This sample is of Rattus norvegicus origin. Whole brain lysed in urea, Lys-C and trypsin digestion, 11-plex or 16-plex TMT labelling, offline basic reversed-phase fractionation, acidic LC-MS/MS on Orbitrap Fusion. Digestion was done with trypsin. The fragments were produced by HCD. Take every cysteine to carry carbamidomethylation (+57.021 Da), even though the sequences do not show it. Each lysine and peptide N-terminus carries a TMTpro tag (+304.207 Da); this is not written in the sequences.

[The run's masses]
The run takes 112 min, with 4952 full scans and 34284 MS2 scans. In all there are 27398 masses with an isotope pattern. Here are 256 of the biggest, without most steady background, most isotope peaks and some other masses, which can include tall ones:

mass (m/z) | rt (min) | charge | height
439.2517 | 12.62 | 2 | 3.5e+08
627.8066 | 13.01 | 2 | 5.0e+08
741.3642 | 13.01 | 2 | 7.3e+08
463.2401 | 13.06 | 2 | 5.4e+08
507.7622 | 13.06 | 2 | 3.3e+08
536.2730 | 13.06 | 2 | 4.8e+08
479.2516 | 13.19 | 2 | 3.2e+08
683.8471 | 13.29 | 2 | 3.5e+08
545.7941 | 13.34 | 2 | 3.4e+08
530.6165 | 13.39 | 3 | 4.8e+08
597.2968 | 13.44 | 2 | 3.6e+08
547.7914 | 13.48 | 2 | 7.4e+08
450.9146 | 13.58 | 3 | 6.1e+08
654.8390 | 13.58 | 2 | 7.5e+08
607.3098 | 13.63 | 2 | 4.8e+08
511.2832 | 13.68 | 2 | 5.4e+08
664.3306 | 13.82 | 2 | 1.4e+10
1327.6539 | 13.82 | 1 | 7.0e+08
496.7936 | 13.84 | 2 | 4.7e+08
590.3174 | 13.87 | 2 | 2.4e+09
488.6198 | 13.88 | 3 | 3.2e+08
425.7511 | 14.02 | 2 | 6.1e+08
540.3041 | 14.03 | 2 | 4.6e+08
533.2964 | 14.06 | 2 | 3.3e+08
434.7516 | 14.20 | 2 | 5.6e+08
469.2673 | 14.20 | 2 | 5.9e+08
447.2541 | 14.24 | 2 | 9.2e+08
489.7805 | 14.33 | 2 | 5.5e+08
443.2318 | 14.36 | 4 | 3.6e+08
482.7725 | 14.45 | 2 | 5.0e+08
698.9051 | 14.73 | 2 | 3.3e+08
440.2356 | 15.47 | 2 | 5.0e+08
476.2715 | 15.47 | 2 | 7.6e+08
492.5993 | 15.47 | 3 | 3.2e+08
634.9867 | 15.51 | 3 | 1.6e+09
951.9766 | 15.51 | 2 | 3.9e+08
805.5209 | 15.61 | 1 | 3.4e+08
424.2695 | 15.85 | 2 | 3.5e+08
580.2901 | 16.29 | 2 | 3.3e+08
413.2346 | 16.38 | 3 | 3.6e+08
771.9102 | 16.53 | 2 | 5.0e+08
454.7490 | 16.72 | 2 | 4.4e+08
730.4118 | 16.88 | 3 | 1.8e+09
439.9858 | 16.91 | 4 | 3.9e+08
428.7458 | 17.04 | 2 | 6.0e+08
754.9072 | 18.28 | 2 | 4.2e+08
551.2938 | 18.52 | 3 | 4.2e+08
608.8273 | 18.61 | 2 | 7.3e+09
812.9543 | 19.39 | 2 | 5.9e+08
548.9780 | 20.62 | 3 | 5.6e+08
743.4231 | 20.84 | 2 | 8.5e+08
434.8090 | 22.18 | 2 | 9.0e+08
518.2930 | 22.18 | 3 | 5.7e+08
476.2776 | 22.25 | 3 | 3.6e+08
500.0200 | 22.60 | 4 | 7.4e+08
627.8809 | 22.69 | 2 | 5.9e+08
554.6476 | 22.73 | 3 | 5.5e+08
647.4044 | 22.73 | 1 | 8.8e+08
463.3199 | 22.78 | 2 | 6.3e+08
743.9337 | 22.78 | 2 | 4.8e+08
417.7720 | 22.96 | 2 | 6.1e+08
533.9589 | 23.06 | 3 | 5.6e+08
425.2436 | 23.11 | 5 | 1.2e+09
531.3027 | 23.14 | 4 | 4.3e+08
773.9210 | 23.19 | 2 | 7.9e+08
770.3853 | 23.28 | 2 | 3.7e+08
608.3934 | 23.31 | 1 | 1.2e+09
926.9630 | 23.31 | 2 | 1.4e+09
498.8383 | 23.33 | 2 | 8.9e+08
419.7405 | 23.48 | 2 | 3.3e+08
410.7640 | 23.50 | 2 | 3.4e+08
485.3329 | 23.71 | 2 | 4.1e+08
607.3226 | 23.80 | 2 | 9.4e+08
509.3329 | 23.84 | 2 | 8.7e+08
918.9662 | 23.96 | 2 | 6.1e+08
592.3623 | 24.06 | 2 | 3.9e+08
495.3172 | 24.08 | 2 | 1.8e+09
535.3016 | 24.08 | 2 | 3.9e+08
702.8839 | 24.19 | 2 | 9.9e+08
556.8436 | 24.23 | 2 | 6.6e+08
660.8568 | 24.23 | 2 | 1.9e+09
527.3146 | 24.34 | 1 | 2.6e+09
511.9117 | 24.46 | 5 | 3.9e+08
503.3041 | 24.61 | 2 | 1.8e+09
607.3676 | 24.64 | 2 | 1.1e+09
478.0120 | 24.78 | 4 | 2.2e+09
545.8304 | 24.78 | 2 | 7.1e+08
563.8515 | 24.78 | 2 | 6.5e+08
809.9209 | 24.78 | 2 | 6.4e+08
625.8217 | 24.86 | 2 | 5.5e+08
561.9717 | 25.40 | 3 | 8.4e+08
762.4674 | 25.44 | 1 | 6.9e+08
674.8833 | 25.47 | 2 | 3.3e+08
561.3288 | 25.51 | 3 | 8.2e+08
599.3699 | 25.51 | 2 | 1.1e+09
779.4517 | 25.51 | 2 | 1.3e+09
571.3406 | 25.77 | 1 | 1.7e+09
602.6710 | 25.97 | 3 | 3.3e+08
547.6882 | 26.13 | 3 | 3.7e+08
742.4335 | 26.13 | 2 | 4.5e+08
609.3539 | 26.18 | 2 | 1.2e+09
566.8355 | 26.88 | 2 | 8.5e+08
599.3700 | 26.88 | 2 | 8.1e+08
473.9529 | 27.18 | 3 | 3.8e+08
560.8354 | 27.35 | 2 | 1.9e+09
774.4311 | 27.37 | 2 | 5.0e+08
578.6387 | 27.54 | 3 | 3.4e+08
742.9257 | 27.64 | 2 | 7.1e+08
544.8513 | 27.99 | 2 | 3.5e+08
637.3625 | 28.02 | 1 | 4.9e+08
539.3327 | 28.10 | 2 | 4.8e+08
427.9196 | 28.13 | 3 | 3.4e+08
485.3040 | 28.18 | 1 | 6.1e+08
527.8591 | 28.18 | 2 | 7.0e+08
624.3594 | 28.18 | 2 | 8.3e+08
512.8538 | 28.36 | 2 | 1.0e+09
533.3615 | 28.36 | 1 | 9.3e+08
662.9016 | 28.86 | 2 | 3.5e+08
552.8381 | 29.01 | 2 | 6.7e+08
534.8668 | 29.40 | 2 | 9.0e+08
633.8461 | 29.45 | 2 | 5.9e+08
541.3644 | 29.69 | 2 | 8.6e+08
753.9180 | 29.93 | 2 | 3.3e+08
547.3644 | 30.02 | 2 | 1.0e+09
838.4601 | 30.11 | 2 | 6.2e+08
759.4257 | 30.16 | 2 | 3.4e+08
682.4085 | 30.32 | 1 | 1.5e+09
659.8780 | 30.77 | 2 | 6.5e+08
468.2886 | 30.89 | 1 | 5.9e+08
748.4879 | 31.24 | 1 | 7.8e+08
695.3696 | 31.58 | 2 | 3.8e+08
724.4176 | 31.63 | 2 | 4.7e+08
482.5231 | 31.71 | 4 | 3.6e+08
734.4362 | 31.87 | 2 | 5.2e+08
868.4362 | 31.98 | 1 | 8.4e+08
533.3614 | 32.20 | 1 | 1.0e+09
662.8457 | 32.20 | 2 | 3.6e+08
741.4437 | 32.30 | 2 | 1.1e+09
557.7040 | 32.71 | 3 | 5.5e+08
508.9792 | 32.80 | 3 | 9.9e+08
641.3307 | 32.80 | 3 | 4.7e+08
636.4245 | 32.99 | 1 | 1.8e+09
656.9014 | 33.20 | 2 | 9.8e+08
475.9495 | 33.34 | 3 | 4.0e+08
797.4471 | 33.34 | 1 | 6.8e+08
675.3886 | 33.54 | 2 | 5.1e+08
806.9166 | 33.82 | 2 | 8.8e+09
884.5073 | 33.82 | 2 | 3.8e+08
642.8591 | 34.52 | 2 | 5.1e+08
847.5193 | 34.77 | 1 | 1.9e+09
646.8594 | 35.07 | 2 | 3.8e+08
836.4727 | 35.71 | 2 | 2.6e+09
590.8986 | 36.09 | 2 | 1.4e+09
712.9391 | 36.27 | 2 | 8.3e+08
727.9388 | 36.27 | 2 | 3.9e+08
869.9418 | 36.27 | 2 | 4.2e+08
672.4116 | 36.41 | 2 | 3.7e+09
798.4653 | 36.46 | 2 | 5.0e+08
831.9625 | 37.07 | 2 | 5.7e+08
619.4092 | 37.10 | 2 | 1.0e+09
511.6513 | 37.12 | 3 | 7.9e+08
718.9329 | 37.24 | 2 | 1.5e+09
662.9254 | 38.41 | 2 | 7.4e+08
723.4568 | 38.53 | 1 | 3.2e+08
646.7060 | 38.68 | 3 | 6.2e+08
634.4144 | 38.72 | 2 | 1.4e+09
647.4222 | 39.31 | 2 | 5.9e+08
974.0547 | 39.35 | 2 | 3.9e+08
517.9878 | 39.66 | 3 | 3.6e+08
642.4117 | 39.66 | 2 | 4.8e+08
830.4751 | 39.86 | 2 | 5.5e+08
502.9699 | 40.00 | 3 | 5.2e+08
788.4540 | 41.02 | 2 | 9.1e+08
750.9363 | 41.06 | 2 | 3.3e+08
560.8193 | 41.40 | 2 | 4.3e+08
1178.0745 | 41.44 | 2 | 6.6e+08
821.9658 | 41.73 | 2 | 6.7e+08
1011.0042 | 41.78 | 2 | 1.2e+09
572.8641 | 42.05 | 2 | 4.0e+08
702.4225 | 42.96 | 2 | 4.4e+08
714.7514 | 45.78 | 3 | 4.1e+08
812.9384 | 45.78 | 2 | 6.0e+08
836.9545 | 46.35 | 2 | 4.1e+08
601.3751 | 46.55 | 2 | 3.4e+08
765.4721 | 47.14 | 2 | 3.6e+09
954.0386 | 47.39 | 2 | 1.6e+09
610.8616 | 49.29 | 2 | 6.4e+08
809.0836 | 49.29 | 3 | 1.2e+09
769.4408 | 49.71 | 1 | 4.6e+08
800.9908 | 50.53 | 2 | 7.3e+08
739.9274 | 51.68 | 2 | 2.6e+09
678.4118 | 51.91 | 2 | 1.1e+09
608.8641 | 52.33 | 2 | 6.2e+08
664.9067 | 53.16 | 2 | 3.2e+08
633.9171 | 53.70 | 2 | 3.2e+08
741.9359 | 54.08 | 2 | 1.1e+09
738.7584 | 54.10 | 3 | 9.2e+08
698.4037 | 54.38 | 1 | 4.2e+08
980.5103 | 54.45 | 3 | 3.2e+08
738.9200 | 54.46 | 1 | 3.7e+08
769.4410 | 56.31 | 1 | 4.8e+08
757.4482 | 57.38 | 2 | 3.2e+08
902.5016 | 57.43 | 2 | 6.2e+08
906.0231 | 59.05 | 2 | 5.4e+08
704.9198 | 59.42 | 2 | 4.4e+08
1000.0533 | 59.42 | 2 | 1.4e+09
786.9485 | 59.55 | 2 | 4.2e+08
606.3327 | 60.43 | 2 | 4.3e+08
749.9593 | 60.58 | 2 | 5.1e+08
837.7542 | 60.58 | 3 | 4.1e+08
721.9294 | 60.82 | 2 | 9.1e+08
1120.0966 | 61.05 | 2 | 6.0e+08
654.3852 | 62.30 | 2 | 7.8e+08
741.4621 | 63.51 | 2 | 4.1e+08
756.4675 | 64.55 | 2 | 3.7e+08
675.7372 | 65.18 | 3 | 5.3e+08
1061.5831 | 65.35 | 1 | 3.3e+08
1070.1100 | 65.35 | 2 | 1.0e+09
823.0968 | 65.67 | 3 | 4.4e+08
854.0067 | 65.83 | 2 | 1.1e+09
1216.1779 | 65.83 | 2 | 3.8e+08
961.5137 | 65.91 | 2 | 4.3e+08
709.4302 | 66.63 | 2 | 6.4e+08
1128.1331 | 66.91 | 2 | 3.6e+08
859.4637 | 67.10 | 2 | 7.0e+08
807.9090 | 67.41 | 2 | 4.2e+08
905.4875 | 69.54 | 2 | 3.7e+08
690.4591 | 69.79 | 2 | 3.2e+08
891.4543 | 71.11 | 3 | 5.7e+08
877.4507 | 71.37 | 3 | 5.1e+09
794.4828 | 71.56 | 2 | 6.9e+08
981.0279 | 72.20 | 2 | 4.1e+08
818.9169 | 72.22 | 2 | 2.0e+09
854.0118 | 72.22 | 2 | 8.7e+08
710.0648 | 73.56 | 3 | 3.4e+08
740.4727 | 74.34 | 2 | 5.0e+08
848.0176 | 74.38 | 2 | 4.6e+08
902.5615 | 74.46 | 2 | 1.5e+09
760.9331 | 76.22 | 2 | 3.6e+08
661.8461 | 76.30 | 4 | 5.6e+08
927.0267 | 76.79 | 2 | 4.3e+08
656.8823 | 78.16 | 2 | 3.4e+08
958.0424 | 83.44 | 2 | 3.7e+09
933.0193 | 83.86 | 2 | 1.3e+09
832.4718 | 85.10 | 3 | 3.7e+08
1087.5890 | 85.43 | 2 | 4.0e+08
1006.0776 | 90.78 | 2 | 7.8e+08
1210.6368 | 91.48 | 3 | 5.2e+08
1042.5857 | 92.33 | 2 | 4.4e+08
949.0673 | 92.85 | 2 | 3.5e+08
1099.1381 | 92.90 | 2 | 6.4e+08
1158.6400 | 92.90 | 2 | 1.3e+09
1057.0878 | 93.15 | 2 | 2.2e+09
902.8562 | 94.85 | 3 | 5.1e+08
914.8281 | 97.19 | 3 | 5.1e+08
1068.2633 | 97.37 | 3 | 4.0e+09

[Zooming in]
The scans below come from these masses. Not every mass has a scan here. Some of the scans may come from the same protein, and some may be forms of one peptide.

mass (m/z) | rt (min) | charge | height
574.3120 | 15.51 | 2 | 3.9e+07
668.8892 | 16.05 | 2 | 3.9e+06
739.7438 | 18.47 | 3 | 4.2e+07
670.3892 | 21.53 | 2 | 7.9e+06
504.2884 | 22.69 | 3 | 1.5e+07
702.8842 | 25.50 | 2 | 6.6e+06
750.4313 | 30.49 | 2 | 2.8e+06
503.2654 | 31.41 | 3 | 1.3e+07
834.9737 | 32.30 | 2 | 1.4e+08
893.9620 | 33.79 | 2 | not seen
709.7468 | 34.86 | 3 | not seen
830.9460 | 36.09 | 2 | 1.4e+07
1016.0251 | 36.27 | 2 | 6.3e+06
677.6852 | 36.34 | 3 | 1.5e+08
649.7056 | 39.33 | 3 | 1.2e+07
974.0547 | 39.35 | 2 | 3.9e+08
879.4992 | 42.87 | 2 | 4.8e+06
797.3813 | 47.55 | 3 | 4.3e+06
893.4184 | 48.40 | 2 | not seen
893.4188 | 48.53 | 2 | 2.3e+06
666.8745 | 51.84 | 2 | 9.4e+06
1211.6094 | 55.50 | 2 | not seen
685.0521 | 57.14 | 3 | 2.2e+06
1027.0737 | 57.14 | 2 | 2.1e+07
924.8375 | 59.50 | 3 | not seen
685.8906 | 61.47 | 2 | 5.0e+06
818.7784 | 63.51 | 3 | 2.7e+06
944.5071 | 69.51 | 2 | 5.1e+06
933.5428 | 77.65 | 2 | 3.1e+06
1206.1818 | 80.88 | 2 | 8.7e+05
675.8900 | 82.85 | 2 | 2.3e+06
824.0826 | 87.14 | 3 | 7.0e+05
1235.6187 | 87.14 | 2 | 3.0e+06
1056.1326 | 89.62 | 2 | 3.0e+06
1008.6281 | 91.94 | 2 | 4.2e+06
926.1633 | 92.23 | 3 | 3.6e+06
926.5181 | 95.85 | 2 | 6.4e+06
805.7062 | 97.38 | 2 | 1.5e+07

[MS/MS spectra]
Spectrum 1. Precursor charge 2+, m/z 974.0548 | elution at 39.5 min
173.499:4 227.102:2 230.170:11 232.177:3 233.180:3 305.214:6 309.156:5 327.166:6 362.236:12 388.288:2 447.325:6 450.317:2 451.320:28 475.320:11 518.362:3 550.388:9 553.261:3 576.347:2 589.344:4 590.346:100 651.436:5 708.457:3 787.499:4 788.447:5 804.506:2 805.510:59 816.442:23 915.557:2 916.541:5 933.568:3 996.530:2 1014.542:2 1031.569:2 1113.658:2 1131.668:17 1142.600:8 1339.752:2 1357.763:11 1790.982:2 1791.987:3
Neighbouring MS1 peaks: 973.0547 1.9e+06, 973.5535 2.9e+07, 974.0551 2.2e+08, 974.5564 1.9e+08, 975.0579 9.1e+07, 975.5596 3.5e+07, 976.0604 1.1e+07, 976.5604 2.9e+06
Match: GLDPEPTQPGTVK
Certainty: 0.99
Also possible: n/a
Peak assignments:
  590.346 b(3)
  805.510 y(5)
  451.320 y(1)
  816.442 b(5)
  1131.668 y(8)
  362.236 b(1)
  1357.763 y(10)
  475.320 b(2)
  550.388 y(2)
  1142.600 b(8)
  305.214 cleaved tag
  327.166 int. PTQ
  447.325 a(2)
  651.436 y(3)
  916.541 y(6)-NH3
  788.447 a(5)
  309.156 int. PTQ-H2O
  787.499 y(5)-H2O
  708.457 y(4)
  553.261 int. PEPTQ
  933.568 y(6)
  915.557 y(6)-H2O
  1113.658 y(8)-H2O
  227.102 int. PE
  1014.542 b(7)
  996.530 b(7)-H2O
  1339.752 y(10)-H2O

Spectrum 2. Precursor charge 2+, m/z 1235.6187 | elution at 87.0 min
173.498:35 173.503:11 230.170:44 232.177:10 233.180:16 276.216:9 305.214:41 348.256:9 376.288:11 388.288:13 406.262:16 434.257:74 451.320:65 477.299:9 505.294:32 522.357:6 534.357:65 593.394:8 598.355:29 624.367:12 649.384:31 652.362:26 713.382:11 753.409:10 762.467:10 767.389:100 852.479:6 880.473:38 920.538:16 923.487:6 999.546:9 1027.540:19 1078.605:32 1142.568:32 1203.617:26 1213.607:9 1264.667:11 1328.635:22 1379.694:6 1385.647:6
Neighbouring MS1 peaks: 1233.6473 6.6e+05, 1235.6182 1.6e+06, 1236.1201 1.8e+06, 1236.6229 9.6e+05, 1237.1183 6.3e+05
Match: EAFDLFDADGTGTIDM[+15.9949]K
Certainty: 0.99
Also possible: n/a
Peak assignments:
  767.389 b(4)
  434.257 b(1)
  534.357 y(2)-CH4SO
  451.320 y(1)
  305.214 cleaved tag
  880.473 b(5)
  1078.605 y(8)-CH4SO
  1142.568 b(7)
  505.294 b(2)
  649.384 y(3)-CH4SO
  598.355 y(2)
  1203.617 precursor-CH4SO++
  652.362 b(3)
  1328.635 b(9)
  1027.540 b(6)
  406.262 a(1)
  920.538 y(6)-CH4SO
  624.367 a(3)
  713.382 y(3)
  1264.667 y(10)-CH4SO
  762.467 y(4)-CH4SO
  999.546 a(6)
  1213.607 b(8)
  477.299 a(2)
  1379.694 y(11)-CH4SO
  852.479 a(5)
  1385.647 b(10)

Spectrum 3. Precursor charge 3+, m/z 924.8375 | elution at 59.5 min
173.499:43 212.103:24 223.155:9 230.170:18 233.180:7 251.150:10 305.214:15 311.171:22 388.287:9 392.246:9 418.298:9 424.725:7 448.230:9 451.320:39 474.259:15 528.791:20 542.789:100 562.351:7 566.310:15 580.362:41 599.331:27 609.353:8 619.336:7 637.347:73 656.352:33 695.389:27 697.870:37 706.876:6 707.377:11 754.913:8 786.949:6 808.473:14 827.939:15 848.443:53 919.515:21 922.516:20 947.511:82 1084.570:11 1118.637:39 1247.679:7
Match: SSSAPNVHINTIEPVNIDEK
Certainty: 0.99
Also possible: n/a
Peak assignments:
  542.789 b(8)++
  947.511 b(7)
  637.347 b(4)
  848.443 b(6)
  580.362 y(2)
  1118.637 y(7)
  451.320 y(1)
  697.870 b(11)-H2O++
  656.352 b(10)++
  599.331 b(9)++
  695.389 y(3)
  212.103 int. PN
  311.171 int. PNV
  919.515 a(7)
  922.516 y(5)
  566.310 b(3)
  305.214 cleaved tag
  827.939 b(13)++
  808.473 y(4)
  1084.570 b(8)
  707.377 b(11)++ M+1
  251.150 int. HI
  223.155 int. HI-CO
  392.246 b(1)
  448.230 int. PNVH
  609.353 a(4)
  1247.679 y(8)
  619.336 b(4)-H2O
  562.351 y(2)-H2O
  706.876 b(11)++

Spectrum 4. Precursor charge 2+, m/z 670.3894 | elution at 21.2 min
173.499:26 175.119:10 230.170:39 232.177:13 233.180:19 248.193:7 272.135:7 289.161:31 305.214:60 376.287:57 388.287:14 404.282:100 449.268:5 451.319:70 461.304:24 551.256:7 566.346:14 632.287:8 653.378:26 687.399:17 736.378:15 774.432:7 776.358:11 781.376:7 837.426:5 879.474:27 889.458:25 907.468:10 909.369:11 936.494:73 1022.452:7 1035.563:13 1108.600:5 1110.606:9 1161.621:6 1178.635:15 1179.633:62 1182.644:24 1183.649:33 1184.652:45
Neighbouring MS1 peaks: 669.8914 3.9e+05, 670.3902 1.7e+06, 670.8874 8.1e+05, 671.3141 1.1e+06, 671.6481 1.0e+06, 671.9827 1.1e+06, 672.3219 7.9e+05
Match: VGPESDK
Certainty: 0.98
Also possible: n/a
Peak assignments:
  404.282 b(1)
  936.494 y(6)
  451.319 y(1)
  305.214 cleaved tag
  376.287 a(1)
  879.474 y(5)
  653.378 y(3)
  889.458 b(6)
  461.304 b(2)
  687.399 b(4)
  566.346 y(2)
  774.432 b(5)

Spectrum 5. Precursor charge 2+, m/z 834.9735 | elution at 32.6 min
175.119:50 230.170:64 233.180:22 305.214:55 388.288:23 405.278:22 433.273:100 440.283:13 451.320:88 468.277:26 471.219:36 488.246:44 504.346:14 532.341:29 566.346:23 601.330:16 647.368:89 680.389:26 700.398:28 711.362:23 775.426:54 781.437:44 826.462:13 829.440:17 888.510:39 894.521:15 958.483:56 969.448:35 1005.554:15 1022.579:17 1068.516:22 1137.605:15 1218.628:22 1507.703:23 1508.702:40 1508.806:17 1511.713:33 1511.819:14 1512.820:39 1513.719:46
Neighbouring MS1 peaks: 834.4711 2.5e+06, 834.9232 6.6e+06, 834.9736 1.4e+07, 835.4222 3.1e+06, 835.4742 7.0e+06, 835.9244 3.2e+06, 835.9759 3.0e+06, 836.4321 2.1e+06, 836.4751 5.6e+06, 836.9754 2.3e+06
Match: QVDQLTNDK
Certainty: 0.99
Also possible: n/a
Peak assignments:
  433.273 b(1)
  647.368 b(3)
  451.320 y(1)
  305.214 cleaved tag
  775.426 b(4)
  781.437 y(4)
  888.510 b(5)
  532.341 b(2)
  680.389 y(3)
  566.346 y(2)
  405.278 a(1)
  1218.628 b(8)
  1022.579 y(6)
  894.521 y(5)
  1005.554 y(6)-NH3
  1137.605 y(7)
  504.346 a(2)
  826.462 precursor-NH3++
Probable co-eluting peptide: YQDEEVLPSER (2+), giving y(1) 175.119, y(4) 488.246, y(5) 601.330, y(6) 700.398, b(3) 711.362, y(7) 829.440, y(8) 958.483, b(5) 969.448, b(6) 1068.516

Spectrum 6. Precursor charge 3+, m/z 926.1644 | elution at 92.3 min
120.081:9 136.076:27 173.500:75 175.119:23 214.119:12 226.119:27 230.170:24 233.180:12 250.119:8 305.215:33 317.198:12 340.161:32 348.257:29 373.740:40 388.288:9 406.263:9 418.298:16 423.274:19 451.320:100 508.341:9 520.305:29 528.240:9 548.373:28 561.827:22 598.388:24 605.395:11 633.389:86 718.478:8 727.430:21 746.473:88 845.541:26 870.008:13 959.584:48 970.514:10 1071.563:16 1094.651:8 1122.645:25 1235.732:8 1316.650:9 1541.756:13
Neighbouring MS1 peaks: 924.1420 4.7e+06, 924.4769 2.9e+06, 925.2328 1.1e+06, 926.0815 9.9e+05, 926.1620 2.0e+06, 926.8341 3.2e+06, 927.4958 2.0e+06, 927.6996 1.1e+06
Match: TNLIVNYLPQNMTQDEFK
Certainty: 0.99
Also possible: n/a
Peak assignments:
  451.320 y(1)
  746.473 b(4)
  633.389 b(3)
  959.584 b(6)
  305.215 cleaved tag
  340.161 int. PQN
  520.305 b(2)
  226.119 int. PQ
  136.076 immonium Y
  845.541 b(5)
  1122.645 b(7)
  598.388 y(2)
  727.430 y(3)
  1071.563 y(6)
  1541.756 y(10)
  214.119 int. VN
  605.395 a(3)
  970.514 y(5)
  120.081 immonium F
  406.263 b(1)
  1316.650 y(8)
  1235.732 b(8)
  1094.651 a(7)
  718.478 a(4)

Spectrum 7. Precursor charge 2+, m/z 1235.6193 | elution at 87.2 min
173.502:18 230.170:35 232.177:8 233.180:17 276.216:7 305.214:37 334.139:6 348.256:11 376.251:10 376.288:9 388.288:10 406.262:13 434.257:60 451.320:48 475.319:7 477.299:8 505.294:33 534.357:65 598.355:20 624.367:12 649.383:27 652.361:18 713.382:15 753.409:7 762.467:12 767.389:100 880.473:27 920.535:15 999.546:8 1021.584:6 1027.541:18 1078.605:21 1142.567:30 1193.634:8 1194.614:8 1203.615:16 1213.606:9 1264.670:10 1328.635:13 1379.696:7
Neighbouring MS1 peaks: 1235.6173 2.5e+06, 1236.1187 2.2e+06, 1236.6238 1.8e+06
The same precursor as scan 2 and at about the same time. The peaks in common include scan 2's b(5), b(6), b(7), b(8), b(9), y(1), y(2) and y(3).
Match: EAFDLFDADGTGTIDM[+15.9949]K
Certainty: 0.99
Also possible: n/a
Peak assignments:
  767.389 b(4)
  534.357 y(2)-CH4SO
  434.257 b(1)
  451.320 y(1)
  305.214 cleaved tag
  505.294 b(2)
  1142.567 b(7)
  880.473 b(5)
  649.383 y(3)-CH4SO
  1078.605 y(8)-CH4SO
  598.355 y(2)
  1027.541 b(6)
  652.361 b(3)
  1203.615 precursor-CH4SO++
  920.535 y(6)-CH4SO
  713.382 y(3)
  406.262 a(1)
  1328.635 b(9)
  762.467 y(4)-CH4SO
  624.367 a(3)
  1264.670 y(10)-CH4SO
  1213.606 b(8)
  477.299 a(2)
  1193.634 y(9)-CH4SO
  999.546 a(6)
  1379.696 y(11)-CH4SO
  1021.584 y(7)-CH4SO
  334.139 int. AFD

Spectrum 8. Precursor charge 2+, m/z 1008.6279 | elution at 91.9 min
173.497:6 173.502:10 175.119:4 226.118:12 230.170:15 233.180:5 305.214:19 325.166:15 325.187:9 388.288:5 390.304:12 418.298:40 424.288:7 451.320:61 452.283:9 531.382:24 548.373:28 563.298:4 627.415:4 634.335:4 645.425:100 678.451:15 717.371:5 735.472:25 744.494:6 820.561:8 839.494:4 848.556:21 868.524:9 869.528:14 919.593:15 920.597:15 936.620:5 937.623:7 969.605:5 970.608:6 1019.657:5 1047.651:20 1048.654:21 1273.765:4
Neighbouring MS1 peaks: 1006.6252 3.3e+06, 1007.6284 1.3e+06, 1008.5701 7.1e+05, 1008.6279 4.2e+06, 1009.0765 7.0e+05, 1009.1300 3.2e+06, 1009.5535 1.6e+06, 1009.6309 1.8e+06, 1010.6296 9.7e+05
Match: LLFGIAQPQVPPK
Certainty: 0.99
Also possible: n/a
Peak assignments:
  645.425 y(3)
  451.320 y(1)
  418.298 b(1)
  548.373 y(2)
  735.472 b(4)
  531.382 b(2)
  848.556 b(5)
  1048.654 b(7) M+1
  1047.651 b(7)
  305.214 cleaved tag
  920.597 b(6) M+1
  919.593 b(6)
  678.451 b(3)
  226.118 int. QP
  390.304 a(1)
  325.187 int. PQV
  820.561 a(5)
  970.608 y(6) M+1
  744.494 y(4)
  969.605 y(6)
  1019.657 a(7)
  627.415 y(3)-H2O

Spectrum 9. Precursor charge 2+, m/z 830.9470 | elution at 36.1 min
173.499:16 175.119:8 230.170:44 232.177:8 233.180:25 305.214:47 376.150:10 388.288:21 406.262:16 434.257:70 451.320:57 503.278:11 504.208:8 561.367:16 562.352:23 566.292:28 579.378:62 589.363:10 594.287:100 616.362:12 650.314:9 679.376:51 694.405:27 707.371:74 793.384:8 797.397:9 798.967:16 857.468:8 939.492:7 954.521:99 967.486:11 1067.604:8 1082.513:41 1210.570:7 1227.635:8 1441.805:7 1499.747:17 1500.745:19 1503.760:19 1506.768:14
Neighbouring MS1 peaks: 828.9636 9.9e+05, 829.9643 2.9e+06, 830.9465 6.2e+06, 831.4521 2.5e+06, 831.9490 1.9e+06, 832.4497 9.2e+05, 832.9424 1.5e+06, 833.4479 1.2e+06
Match: ECLPYDQK
Certainty: 0.99
Also possible: n/a
Peak assignments:
  594.287 b(2)
  954.521 y(5)
  707.371 b(3)
  434.257 b(1)
  579.378 y(2)
  451.320 y(1)
  679.376 a(3)
  305.214 cleaved tag
  1082.513 b(6)
  566.292 a(2)
  694.405 y(3)
  562.352 y(2)-NH3
  406.262 a(1)
  561.367 y(2)-H2O
  967.486 b(5)
  376.150 int. PYD
  857.468 y(4)
  1227.635 y(7)
  1067.604 y(6)
  504.208 int. PYDQ
  1210.570 b(7)
  939.492 a(5)

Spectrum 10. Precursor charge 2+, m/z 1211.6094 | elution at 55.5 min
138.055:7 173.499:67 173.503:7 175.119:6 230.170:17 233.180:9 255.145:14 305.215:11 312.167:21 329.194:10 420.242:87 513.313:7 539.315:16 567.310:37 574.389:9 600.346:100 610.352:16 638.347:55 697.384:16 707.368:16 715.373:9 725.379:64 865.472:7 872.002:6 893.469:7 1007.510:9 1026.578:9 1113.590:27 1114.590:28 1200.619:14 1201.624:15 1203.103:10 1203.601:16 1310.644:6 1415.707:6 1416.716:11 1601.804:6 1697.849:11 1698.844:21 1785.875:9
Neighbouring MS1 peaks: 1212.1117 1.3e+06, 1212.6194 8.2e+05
Match: DFASPANSQSPSTLDSALGPR
Certainty: 0.99
Also possible: n/a
Peak assignments:
  600.346 y(6)
  420.242 b(1)
  725.379 b(4)
  638.347 b(3)
  567.310 b(2)
  1114.590 y(11) M+1
  1113.590 y(11)
  1698.844 y(17) M+1
  312.167 y(3)-NH3
  1203.601 precursor-NH3++ M+1
  707.368 b(4)-H2O
  539.315 a(2)
  697.384 a(4)
  610.352 a(3)
  1201.624 y(12) M+1
  1200.619 y(12)
  255.145 y(2)-NH3
  305.215 cleaved tag
  1697.849 y(17)
  329.194 y(3)
  1203.103 precursor-NH3++
  715.373 y(7)
  1007.510 b(7)
  865.472 a(6)
  893.469 b(6)
  513.313 y(5)
  1415.707 y(14)
  175.119 y(1)

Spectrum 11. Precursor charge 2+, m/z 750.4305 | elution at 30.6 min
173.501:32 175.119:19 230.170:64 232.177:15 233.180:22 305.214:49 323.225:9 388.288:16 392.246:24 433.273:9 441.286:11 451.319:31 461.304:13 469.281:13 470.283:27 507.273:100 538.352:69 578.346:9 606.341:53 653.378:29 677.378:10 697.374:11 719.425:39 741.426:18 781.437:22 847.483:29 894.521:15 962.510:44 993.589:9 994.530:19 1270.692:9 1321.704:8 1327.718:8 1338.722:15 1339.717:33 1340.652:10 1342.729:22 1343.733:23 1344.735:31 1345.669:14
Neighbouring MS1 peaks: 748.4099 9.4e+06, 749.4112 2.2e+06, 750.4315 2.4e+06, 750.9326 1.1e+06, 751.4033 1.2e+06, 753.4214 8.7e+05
Match: SDVLQDSK
Certainty: 0.99
Also possible: n/a
Peak assignments:
  507.273 b(2)
  538.352 y(2)
  606.341 b(3)
  305.214 cleaved tag
  962.510 b(6)
  719.425 b(4)
  451.319 y(1)
  653.378 y(3)
  847.483 b(5)
  392.246 b(1)
  781.437 y(4)
  741.426 precursor-H2O++
  894.521 y(5)
  993.589 y(6)
  578.346 a(3)

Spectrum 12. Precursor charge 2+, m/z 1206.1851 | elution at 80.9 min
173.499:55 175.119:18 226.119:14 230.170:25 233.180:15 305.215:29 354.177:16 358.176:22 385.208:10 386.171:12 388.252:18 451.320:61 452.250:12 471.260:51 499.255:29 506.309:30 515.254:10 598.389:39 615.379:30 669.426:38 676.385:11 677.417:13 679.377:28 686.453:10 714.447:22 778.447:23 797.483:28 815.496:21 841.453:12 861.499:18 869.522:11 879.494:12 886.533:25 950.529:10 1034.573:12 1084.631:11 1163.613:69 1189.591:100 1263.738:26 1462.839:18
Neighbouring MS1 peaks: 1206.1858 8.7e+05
Match: M[+15.9949]LNVTAPTPQQLQAFK
Certainty: 0.99
Also possible: n/a
Peak assignments:
  451.320 y(1)
  598.389 y(2)
  669.426 y(3)
  615.379 b(3)-CH4SO
  305.215 cleaved tag
  679.377 b(3)
  797.483 y(4)
  1263.738 y(8)
  886.533 b(6)-CH4SO
  778.447 b(4)
  714.447 b(4)-CH4SO
  815.496 b(5)-CH4SO
  354.177 int. PQQ
  452.250 b(1)
  879.494 b(5)
  1084.631 b(8)-CH4SO
  950.529 b(6)

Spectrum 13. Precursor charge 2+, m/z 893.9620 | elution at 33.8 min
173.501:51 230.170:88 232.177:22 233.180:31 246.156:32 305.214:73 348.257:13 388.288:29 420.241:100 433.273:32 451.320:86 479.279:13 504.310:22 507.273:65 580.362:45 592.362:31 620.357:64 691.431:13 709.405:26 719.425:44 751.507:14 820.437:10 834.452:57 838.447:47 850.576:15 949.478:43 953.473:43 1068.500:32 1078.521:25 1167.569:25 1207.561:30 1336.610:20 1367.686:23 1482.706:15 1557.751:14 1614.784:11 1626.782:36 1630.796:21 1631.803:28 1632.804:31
Match: DSLVDDEEEK
Certainty: 0.99
Also possible: n/a
Peak assignments:
  420.241 b(1)
  451.320 y(1)
  305.214 cleaved tag
  507.273 b(2)
  620.357 b(3)
  834.452 b(5)
  838.447 y(4)
  580.362 y(2)
  719.425 b(4)
  949.478 b(6)
  953.473 y(5)
  1068.500 y(6)
  592.362 a(3)
  1207.561 b(8)
  709.405 y(3)
  1078.521 b(7)
  1167.569 y(7)
  1367.686 y(9)
  1336.610 b(9)
  479.279 a(2)
  691.431 a(4)
  820.437 y(4)-H2O

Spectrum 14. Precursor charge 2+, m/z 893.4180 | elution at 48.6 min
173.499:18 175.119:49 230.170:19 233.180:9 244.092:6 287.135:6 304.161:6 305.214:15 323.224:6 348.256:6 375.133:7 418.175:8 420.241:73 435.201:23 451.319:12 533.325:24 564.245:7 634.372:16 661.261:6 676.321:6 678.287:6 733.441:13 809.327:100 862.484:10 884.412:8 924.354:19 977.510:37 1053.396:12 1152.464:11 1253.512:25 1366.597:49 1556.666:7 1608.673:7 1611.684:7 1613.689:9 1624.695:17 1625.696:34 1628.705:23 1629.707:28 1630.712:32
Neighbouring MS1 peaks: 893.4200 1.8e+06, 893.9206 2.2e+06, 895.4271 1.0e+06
Match: DITVEDMNEMER
Certainty: 0.99
Also possible: n/a
Peak assignments:
  809.327 y(6)
  420.241 b(1)
  175.119 y(1)
  1366.597 y(11)
  977.510 b(6)
  1253.512 y(10)
  533.325 b(2)
  435.201 y(3)
  924.354 y(7)
  634.372 b(3)
  305.214 cleaved tag
  733.441 b(4)
  1053.396 y(8)
  1152.464 y(9)
  862.484 b(5)
  418.175 y(3)-NH3
  884.412 precursor-H2O++
  564.245 y(4)
  375.133 int. MNE
  244.092 int. NE
  678.287 y(5)
  304.161 y(2)
  287.135 y(2)-NH3
  661.261 y(5)-NH3

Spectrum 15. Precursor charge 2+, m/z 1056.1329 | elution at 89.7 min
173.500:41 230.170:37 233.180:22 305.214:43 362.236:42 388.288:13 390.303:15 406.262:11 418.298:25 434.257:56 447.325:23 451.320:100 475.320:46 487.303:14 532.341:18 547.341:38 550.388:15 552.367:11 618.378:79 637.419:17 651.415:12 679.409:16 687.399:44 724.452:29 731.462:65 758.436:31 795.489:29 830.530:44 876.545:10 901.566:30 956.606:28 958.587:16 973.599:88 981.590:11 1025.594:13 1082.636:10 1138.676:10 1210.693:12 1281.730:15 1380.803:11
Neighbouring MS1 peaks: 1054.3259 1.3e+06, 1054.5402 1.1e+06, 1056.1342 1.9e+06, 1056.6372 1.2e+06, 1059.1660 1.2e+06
Match: ELALVAGATSVASSVK
Certainty: 0.99
Also possible: n/a
Peak assignments:
  451.320 y(1)
  618.378 b(3)
  731.462 b(4)
  434.257 b(1)
  830.530 b(5)
  305.214 cleaved tag
  547.341 b(2)
  901.566 b(6)
  724.452 y(4)
  795.489 y(5)
  637.419 y(3)
  958.587 b(7)
  1281.730 y(11)
  550.388 y(2)
  1210.693 y(10)
  406.262 a(1)
  981.590 y(7)
  1380.803 y(12)
  876.545 y(6)-H2O
  1082.636 y(8)

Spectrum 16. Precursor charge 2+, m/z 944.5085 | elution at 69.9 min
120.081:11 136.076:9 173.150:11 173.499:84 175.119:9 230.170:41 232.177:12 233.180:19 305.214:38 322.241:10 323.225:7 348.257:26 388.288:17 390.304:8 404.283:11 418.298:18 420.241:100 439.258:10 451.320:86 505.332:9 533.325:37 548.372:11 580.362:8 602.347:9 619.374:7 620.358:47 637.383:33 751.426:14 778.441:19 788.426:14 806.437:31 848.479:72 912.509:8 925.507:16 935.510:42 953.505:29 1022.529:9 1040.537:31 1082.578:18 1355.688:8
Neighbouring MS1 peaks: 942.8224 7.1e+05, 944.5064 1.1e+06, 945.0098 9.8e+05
Match: DISWFSPNGEK
Certainty: 0.99
Also possible: n/a
Peak assignments:
  420.241 b(1)
  451.320 y(1)
  848.479 y(5)
  620.358 b(3)
  935.510 y(6)
  305.214 cleaved tag
  533.325 b(2)
  637.383 y(3)
  806.437 b(4)
  1040.537 b(6)
  953.505 b(5)
  778.441 a(4)
  1082.578 y(7)
  925.507 a(5)
  788.426 b(4)-H2O
  751.426 y(4)
  120.081 immonium F
  505.332 a(2)
  1022.529 b(6)-H2O
  602.347 b(3)-H2O
  1355.688 y(9)
  580.362 y(2)
  619.374 y(3)-H2O

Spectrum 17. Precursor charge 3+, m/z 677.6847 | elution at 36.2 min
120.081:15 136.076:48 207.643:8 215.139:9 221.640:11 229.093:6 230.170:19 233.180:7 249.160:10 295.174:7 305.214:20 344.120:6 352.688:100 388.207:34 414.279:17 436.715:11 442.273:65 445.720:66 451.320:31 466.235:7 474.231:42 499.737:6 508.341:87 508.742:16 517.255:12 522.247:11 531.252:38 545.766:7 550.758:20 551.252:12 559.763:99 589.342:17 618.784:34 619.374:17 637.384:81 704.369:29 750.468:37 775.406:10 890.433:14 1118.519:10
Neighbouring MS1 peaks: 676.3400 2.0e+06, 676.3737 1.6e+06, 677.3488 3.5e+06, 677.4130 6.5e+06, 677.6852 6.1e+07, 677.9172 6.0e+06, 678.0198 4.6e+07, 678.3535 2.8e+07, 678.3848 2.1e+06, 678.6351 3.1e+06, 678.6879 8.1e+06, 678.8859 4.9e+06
Match: HFDADGNGYIEGK
Certainty: 0.99
Also possible: n/a
Peak assignments:
  352.688 b(3)++
  559.763 b(8)++
  508.341 y(2)
  637.384 y(3)
  445.720 b(5)++
  442.273 b(1)
  136.076 immonium Y
  474.231 b(6)++
  531.252 b(7)++
  750.468 y(4)
  388.207 b(4)++
  451.320 y(1)
  704.369 b(3)
  305.214 cleaved tag
  550.758 b(8)-H2O++
  414.279 a(1)
  619.374 y(3)-H2O
  589.342 b(2)
  120.081 immonium F
  890.433 b(5)
  551.252 b(8)-NH3++
  522.247 b(7)-H2O++
  221.640 b(1)++
  436.715 b(5)-H2O++
  1118.519 b(8)
  775.406 b(4)
  295.174 b(2)++
  229.093 int. GNG
  344.120 int. DGNG

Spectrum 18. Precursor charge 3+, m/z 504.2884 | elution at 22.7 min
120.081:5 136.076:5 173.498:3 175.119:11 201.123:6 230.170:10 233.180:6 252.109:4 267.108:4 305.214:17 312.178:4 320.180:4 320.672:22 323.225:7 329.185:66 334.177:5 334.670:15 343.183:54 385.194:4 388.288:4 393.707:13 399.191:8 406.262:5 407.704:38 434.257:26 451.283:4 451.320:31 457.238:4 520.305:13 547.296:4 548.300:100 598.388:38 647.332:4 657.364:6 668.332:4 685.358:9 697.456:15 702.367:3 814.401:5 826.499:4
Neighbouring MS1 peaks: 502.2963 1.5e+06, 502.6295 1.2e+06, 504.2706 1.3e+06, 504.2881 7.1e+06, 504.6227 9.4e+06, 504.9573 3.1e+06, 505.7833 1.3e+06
Match: ENHEVFK
Certainty: 0.99
Also possible: n/a
Peak assignments:
  548.300 b(2)
  343.183 b(3)++
  598.388 y(2)
  407.704 b(4)++
  451.320 y(1)
  434.257 b(1)
  305.214 cleaved tag
  697.456 y(3)
  334.670 b(3)-NH3++
  520.305 a(2)
  685.358 b(3)
  399.191 b(4)-NH3++
  657.364 a(3)
  406.262 a(1)
  334.177 b(3)-H2O++
  120.081 immonium F
  814.401 b(4)
  457.238 b(5)++
  267.108 int. HE
  252.109 int. NH
  826.499 y(4)
  668.332 b(3)-NH3

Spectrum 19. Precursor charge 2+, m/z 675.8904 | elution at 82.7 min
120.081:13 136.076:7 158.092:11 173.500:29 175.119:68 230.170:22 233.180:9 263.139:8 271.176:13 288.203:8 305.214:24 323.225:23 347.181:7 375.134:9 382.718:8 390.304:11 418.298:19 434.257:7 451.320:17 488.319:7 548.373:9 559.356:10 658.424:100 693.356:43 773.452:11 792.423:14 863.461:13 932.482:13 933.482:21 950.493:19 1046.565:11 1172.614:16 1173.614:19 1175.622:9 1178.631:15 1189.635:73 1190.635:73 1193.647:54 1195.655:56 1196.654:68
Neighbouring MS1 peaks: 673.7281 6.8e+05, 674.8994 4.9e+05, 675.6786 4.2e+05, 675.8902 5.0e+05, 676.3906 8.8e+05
Match: LCDVASLLR
Certainty: 0.99
Also possible: n/a
Peak assignments:
  658.424 y(6)
  175.119 y(1)
  693.356 b(3)
  305.214 cleaved tag
  933.482 y(8)
  950.493 b(6)
  418.298 b(1)
  792.423 b(4)
  863.461 b(5)
  932.482 b(6)-H2O
  271.176 y(2)-NH3
  158.092 y(1)-NH3
  390.304 a(1)
  773.452 y(7)
  559.356 y(5)
  375.134 int. CDV
  288.203 y(2)
  488.319 y(4)

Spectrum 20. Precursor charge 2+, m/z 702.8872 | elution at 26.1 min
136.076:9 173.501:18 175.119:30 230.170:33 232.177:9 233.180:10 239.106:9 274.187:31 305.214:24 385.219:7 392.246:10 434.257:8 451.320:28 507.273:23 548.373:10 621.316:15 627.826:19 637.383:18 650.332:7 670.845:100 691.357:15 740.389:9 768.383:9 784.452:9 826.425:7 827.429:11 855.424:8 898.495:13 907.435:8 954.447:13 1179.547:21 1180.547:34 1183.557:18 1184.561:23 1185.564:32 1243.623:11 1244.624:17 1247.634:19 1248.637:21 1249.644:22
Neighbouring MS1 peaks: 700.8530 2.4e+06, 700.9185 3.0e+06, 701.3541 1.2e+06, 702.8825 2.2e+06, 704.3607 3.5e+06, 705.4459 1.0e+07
Match: SDNFGEK
Certainty: 0.99
Also possible: n/a
Peak assignments:
  451.320 y(1)
  305.214 cleaved tag
  507.273 b(2)
  637.383 y(3)
  621.316 b(3)
  954.447 b(6)
  898.495 y(5)
  392.246 b(1)
  784.452 y(4)
  768.383 b(4)
  740.389 a(4)

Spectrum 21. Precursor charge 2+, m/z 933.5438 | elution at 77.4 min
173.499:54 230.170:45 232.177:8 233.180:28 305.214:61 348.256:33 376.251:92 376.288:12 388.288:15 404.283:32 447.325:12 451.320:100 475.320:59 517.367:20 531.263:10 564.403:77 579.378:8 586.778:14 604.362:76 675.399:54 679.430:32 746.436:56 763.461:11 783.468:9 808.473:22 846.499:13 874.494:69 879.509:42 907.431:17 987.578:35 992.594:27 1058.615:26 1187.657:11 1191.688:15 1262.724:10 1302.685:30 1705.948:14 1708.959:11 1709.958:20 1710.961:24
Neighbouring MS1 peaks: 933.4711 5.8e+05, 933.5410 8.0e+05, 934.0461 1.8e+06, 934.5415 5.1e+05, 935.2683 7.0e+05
Match: AVEAAQLAEDLK
Certainty: 0.99
Also possible: n/a
Peak assignments:
  451.320 y(1)
  376.251 b(1)
  564.403 y(2)
  604.362 b(3)
  874.494 b(6)
  305.214 cleaved tag
  475.320 b(2)
  746.436 b(5)
  675.399 b(4)
  879.509 y(5)
  987.578 b(7)
  348.256 a(1)
  679.430 y(3)
  1302.685 b(10)
  992.594 y(6)
  1058.615 b(8)
  808.473 y(4)
  1191.688 y(8)
  846.499 a(6)
  447.325 a(2)
  1187.657 b(9)
  1262.724 y(9)

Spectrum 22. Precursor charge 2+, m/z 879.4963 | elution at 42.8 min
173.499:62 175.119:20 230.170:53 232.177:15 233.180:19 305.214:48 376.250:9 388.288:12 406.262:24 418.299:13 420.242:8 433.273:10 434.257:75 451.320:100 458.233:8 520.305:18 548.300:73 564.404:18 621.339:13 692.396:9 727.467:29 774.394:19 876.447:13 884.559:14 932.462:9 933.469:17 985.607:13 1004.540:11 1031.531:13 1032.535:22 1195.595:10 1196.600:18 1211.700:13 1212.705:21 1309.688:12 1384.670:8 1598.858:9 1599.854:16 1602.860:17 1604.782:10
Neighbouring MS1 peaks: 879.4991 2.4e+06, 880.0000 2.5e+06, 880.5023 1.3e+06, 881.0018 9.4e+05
Match: ENPETGVYIK
Certainty: 0.99
Also possible: n/a
Peak assignments:
  451.320 y(1)
  434.257 b(1)
  548.300 b(2)
  305.214 cleaved tag
  727.467 y(3)
  406.262 a(1)
  774.394 b(4)
  520.305 a(2)
  564.404 y(2)
  1031.531 b(7)
  932.462 b(6)

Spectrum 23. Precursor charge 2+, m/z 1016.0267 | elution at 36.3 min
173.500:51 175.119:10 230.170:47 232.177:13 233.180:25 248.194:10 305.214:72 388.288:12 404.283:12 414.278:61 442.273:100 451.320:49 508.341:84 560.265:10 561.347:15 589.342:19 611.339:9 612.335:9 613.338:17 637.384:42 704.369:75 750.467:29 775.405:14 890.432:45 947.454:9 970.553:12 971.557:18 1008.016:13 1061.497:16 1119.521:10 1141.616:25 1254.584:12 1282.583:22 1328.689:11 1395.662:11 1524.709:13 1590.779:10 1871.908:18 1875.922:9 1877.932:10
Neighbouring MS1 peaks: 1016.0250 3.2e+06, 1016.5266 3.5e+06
Same neutral mass as scan 17, in a different charge state and at about the same time. Recurring here: that scan's b(2), b(3), b(4), b(5), y(1), y(2), y(3) and y(4).
Match: HFDADGNGYIEGK
Certainty: 0.99
Also possible: n/a
Peak assignments:
  442.273 b(1)
  508.341 y(2)
  704.369 b(3)
  305.214 cleaved tag
  414.278 a(1)
  451.320 y(1)
  890.432 b(5)
  637.384 y(3)
  750.467 y(4)
  1141.616 y(8)
  589.342 b(2)
  1061.497 b(7)
  561.347 a(2)
  775.405 b(4)
  970.553 y(6)
  947.454 b(6)

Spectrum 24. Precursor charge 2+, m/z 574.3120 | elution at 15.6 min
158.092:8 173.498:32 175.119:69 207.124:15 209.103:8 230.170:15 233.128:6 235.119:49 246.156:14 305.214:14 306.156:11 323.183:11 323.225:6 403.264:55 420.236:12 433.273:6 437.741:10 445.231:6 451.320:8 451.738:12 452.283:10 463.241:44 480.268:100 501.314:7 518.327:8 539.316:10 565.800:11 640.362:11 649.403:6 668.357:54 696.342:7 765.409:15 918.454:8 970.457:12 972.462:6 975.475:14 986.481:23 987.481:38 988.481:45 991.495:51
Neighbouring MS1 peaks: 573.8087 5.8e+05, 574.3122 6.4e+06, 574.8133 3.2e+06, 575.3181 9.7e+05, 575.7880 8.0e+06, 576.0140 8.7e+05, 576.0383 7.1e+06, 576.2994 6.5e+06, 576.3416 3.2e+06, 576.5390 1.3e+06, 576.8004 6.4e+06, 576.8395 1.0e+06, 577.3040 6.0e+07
Match: FSEPHAR
Certainty: 0.99
Also possible: n/a
Peak assignments:
  480.268 y(4)
  175.119 y(1)
  668.357 b(3)
  235.119 int. PH
  463.241 y(4)-NH3
  207.124 int. PH-CO
  765.409 b(4)
  305.214 cleaved tag
  246.156 y(2)
  451.738 b(5)++
  640.362 a(3)
  306.156 int. PHA
  565.800 precursor-NH3++
  539.316 b(2)
  452.283 b(1)
  158.092 y(1)-NH3
  209.103 int. HA
  696.342 y(6)

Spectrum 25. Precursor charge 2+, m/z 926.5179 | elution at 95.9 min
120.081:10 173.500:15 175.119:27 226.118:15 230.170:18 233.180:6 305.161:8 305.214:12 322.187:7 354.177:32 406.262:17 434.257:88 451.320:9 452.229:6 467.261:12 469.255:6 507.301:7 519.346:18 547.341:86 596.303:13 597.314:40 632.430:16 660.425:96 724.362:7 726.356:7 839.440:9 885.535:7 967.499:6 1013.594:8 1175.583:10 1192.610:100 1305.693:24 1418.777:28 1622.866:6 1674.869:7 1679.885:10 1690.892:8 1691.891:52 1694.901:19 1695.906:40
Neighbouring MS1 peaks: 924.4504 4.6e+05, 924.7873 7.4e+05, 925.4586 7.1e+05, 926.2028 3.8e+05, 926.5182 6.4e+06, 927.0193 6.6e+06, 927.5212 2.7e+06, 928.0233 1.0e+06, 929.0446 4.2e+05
Match: ELLPQQLEQFFR
Certainty: 0.99
Also possible: n/a
Peak assignments:
  1192.610 y(9)
  660.425 b(3)
  434.257 b(1)
  547.341 b(2)
  597.314 y(4)
  354.177 int. PQQ
  1418.777 y(11)
  175.119 y(1)
  1305.693 y(10)
  519.346 a(2)
  406.262 a(1)
  632.430 a(3)
  226.118 int. PQ
  596.303 int. PQQLE
  467.261 int. LPQQ
  305.214 cleaved tag
  1175.583 y(9)-NH3
  120.081 immonium F
  839.440 y(6)
  305.161 y(2)-NH3
  1013.594 b(6)
  726.356 y(5)
  322.187 y(2)
  724.362 int. PQQLEQ
  885.535 b(5)
  452.229 y(3)-NH3
  967.499 y(7)
  469.255 y(3)

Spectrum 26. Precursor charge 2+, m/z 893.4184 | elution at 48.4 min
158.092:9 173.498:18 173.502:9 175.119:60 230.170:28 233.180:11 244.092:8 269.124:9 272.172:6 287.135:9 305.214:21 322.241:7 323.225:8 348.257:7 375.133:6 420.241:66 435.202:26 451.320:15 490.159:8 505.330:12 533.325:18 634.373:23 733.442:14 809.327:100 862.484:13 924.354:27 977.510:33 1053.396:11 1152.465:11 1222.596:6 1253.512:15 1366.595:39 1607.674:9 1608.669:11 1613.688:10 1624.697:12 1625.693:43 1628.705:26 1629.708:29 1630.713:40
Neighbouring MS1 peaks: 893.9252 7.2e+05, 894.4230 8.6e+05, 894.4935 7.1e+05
The same precursor as scan 14 and at about the same time. The peaks in common include that scan's y(1), y(3), y(6), y(7), y(8), y(9), y(10) and y(11).
Match: DITVEDMNEMER
Certainty: 0.99
Also possible: n/a
Peak assignments:
  809.327 y(6)
  420.241 b(1)
  175.119 y(1)
  1366.595 y(11)
  977.510 b(6)
  924.354 y(7)
  435.202 y(3)
  634.373 b(3)
  305.214 cleaved tag
  533.325 b(2)
  1253.512 y(10)
  733.442 b(4)
  862.484 b(5)
  505.330 a(2)
  1053.396 y(8)
  1152.465 y(9)
  158.092 y(1)-NH3
  287.135 y(2)-NH3
  490.159 int. EDMN
  244.092 int. NE
  1222.596 b(8)
  375.133 int. MNE

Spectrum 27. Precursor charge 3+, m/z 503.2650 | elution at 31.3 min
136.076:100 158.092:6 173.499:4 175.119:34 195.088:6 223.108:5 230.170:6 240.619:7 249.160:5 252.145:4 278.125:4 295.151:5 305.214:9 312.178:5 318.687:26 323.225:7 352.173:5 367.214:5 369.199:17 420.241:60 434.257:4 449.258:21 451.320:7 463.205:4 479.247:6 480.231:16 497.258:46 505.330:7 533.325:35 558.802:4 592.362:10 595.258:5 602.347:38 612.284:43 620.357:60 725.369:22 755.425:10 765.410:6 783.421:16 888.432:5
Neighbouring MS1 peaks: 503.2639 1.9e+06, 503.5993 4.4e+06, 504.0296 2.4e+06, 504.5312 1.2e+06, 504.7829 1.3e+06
Match: DLSYLDQGHR
Certainty: 0.99
Also possible: n/a
Peak assignments:
  136.076 immonium Y
  620.357 b(3)
  420.241 b(1)
  497.258 y(4)
  612.284 y(5)
  602.347 b(3)-H2O
  533.325 b(2)
  175.119 y(1)
  725.369 y(6)
  369.199 y(3)
  783.421 b(4)
  480.231 y(4)-NH3
  592.362 a(3)
  755.425 a(4)
  305.214 cleaved tag
  240.619 y(4)-NH3++
  505.330 a(2)
  195.088 int. GH
  765.410 b(4)-H2O
  158.092 y(1)-NH3
  479.247 y(4)-H2O
  888.432 y(7)
  352.173 y(3)-NH3
  312.178 y(2)
  595.258 y(5)-NH3
  295.151 y(2)-NH3

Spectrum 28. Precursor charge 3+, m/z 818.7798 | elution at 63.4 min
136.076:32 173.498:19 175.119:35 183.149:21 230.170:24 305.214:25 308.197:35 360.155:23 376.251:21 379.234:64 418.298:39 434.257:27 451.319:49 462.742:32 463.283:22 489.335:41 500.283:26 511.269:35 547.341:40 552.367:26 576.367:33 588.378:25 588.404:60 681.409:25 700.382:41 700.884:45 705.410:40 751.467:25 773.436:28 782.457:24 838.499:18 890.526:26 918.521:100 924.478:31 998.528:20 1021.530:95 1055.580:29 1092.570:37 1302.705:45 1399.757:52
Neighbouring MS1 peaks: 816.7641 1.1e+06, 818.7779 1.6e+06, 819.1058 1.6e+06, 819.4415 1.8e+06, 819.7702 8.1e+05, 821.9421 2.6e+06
Match: ASLENVHPPIAPPPTEIPDR
Certainty: 0.99
Also possible: n/a
Peak assignments:
  918.521 b(6)
  1021.530 y(9)
  379.234 int. PPIA
  1399.757 y(13)
  700.884 y(13)++ M+1
  1302.705 y(12)
  700.382 y(13)++
  705.410 b(4)
  1092.570 y(10)
  175.119 y(1)
  511.269 y(9)++
  308.197 int. PPI
  576.367 b(3)
  462.742 y(8)++
  924.478 y(8)
  1055.580 b(7)
  500.283 y(4)
  890.526 a(6)
  305.214 cleaved tag
  463.283 b(2)
  376.251 b(1)

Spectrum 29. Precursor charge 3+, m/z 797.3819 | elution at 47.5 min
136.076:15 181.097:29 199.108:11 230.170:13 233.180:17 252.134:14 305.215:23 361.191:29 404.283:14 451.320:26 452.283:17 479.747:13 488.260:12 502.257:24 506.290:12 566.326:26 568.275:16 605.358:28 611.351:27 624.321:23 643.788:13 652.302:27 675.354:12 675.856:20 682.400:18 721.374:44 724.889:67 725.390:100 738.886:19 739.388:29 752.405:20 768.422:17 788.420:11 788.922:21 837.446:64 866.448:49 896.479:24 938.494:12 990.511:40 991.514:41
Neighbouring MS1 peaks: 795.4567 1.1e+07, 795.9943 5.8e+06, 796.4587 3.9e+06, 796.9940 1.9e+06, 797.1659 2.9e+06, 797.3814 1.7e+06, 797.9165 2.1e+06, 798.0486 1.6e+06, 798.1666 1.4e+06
Match: FNWNHCGTMTPECK
Certainty: 0.99
Also possible: n/a
Peak assignments:
  837.446 y(4)
  866.448 b(4)
  652.302 b(8)-H2O++
  611.351 y(2)
  566.326 b(2)
  451.320 y(1)
  502.257 b(5)++
  305.215 cleaved tag
  752.405 b(3)
  452.283 b(1)
  938.494 y(5)

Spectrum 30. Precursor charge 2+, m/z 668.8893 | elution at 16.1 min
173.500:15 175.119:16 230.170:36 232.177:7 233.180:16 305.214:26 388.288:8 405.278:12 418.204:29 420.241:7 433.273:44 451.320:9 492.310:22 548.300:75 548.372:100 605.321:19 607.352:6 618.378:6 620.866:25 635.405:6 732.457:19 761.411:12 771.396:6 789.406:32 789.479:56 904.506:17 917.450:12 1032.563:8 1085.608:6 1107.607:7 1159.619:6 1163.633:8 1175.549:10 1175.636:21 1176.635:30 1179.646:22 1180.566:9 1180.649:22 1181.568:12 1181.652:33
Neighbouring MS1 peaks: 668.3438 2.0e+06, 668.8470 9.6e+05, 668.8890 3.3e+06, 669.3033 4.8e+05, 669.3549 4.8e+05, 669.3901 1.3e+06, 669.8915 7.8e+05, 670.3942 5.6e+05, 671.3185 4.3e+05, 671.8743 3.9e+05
Match: QDGPSPK
Certainty: 0.99
Also possible: n/a
Peak assignments:
  548.372 y(2)
  548.300 b(2)
  789.479 y(5)
  433.273 b(1)
  789.406 b(5)
  305.214 cleaved tag
  605.321 b(3)
  732.457 y(4)
  904.506 y(6)
  405.278 a(1)
  761.411 a(5)
  451.320 y(1)
  635.405 y(3)
  771.396 b(5)-H2O
  618.378 y(3)-NH3

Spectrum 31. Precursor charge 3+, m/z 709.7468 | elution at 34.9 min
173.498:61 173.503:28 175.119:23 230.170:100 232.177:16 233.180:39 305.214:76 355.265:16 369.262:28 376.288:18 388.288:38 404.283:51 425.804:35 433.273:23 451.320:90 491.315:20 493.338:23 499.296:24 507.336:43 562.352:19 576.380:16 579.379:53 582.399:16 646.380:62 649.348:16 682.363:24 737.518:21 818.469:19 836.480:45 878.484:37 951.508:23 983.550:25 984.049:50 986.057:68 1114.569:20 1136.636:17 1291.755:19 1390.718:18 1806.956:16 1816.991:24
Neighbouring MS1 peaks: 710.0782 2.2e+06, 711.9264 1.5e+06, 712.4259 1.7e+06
Match: KLYYDQEQK
Certainty: 0.99
Also possible: n/a
Peak assignments:
  451.320 y(1)
  305.214 cleaved tag
  646.380 b(5)++
  579.379 y(2)
  836.480 y(4)
  507.336 b(3)++
  425.804 b(2)++
  369.262 b(1)++
  951.508 y(5)
  737.518 b(1)
  1114.569 y(6)
  1291.755 b(5)
  562.352 y(2)-NH3
  818.469 y(4)-H2O
  1390.718 y(8)

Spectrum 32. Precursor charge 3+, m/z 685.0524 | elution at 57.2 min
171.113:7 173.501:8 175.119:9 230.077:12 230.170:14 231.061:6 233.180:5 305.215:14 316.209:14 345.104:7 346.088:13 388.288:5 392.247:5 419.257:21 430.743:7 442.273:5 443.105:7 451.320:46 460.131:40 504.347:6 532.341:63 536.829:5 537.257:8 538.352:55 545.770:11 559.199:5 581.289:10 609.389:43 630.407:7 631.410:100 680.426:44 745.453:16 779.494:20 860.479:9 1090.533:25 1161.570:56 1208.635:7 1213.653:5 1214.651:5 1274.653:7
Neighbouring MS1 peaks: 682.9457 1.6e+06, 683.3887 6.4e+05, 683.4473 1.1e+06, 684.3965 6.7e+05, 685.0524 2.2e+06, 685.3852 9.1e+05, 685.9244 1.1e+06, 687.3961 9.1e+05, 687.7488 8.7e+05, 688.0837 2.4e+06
Match: NLVNDDDAIVAASK
Certainty: 0.99
Also possible: n/a
Peak assignments:
  631.410 b(3)
  532.341 b(2)
  1161.570 b(8)
  538.352 y(2)
  451.320 y(1)
  680.426 y(4)
  609.389 y(3)
  460.131 int. NDDD
  1090.533 b(7)
  419.257 b(1)
  779.494 y(5)
  745.453 b(4)
  305.215 cleaved tag
  346.088 int. DDD
  230.077 int. ND
  860.479 b(5)
  345.104 int. NDD
  171.113 int. VA
  1274.653 b(9)
  504.347 a(2)
  231.061 int. DD

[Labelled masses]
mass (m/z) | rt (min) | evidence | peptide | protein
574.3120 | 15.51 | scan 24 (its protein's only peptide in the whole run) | FSEPHAR | Prkaca (or a close relative) (rests on one peptide)
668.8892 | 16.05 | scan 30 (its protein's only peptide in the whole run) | QDGPSPK | Unc5a (rests on one peptide)
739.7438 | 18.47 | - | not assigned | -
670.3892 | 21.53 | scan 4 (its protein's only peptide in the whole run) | VGPESDK | Fgg (rests on one peptide)
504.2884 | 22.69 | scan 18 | ENHEVFK | Arhgap35
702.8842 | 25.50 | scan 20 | SDNFGEK | Calb2
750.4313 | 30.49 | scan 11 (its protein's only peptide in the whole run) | SDVLQDSK | Med17 (rests on one peptide)
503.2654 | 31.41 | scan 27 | DLSYLDQGHR | Arhgap35
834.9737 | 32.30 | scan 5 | QVDQLTNDK | Vim
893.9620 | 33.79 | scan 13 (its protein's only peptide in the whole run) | DSLVDDEEEK | Tmx4 (rests on one peptide)
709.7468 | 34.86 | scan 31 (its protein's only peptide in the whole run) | KLYYDQEQK | Ca4 (rests on one peptide)
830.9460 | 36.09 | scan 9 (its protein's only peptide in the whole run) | ECLPYDQK | Ncoa7 (rests on one peptide)
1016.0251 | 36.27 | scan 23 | HFDADGNGYIEGK | Calb2
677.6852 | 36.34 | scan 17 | HFDADGNGYIEGK | Calb2
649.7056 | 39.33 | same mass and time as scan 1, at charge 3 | GLDPEPTQPGTVK | Ncam1
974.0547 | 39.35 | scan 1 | GLDPEPTQPGTVK | Ncam1
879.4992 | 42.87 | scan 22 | ENPETGVYIK | Kif3c
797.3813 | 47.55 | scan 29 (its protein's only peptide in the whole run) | FNWNHCGTMTPECK | Folr1 (rests on one peptide)
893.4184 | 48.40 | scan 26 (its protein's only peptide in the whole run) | DITVEDMNEMER | Ccnyl1 (rests on one peptide)
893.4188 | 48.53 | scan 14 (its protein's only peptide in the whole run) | DITVEDMNEMER | Ccnyl1 (rests on one peptide)
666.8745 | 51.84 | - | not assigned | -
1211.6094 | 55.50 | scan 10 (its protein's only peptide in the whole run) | DFASPANSQSPSTLDSALGPR | Cep131 (rests on one peptide)
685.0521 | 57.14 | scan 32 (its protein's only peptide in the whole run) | NLVNDDDAIVAASK | Ube3a (rests on one peptide)
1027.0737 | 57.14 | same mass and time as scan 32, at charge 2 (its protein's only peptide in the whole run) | NLVNDDDAIVAASK | Ube3a (rests on one peptide)
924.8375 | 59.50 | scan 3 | SSSAPNVHINTIEPVNIDEK | Braf
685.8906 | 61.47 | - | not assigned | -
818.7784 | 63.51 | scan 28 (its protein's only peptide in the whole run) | ASLENVHPPIAPPPTEIPDR | Cbll1 (rests on one peptide)
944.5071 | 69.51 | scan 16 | DISWFSPNGEK | Ncam1
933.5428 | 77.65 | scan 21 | AVEAAQLAEDLK | Rnf40
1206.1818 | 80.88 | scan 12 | M[+15.9949]LNVTAPTPQQLQAFK | Braf
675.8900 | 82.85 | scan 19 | LCDVASLLR | Elavl2
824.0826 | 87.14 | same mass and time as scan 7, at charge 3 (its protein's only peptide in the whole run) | EAFDLFDADGTGTIDM[+15.9949]K | Cetn2 (rests on one peptide)
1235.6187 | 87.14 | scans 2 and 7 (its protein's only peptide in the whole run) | EAFDLFDADGTGTIDM[+15.9949]K | Cetn2 (rests on one peptide)
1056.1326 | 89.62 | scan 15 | ELALVAGATSVASSVK | Rnf40
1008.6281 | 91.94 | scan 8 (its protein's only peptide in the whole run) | LLFGIAQPQVPPK | Pigs (rests on one peptide)
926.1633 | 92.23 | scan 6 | TNLIVNYLPQNMTQDEFK | a variant or close relative of Elavl2
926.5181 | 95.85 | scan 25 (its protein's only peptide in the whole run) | ELLPQQLEQFFR | Ca14 (rests on one peptide)
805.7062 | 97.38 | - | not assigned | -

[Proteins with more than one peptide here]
- Scans 1 and 16: 2 peptides of Neural cell adhesion molecule 1 (Ncam1, A0A8I6ACD2). These scans cover residues 51-61 and 983-995 of its 1119 residues.
- Scans 3 and 12: 2 peptides of non-specific serine/threonine protein kinase (Braf, A0ABK0LDY4). These scans cover residues 378-397 and 554-569 of its 837 residues.
- Scans 6 and 19: 2 peptides of ELAV-like protein (Elavl2, A0ABK0LVM2) or of its close relatives.
- Scans 15 and 21: 2 peptides of E3 ubiquitin-protein ligase BRE1B (Rnf40, Q8CJB9). These scans cover residues 564-579 and 864-875 of its 1002 residues.
- Scans 17, 20 and 23: 2 peptides of Calretinin (Calb2, P47728). These scans cover residues 27-39 and 61-67 of its 271 residues.
- Scans 18 and 27: 2 peptides of Rho GTPase-activating protein 35 (Arhgap35, P81128). These scans cover residues 1055-1064 and 1367-1373 of its 1499 residues.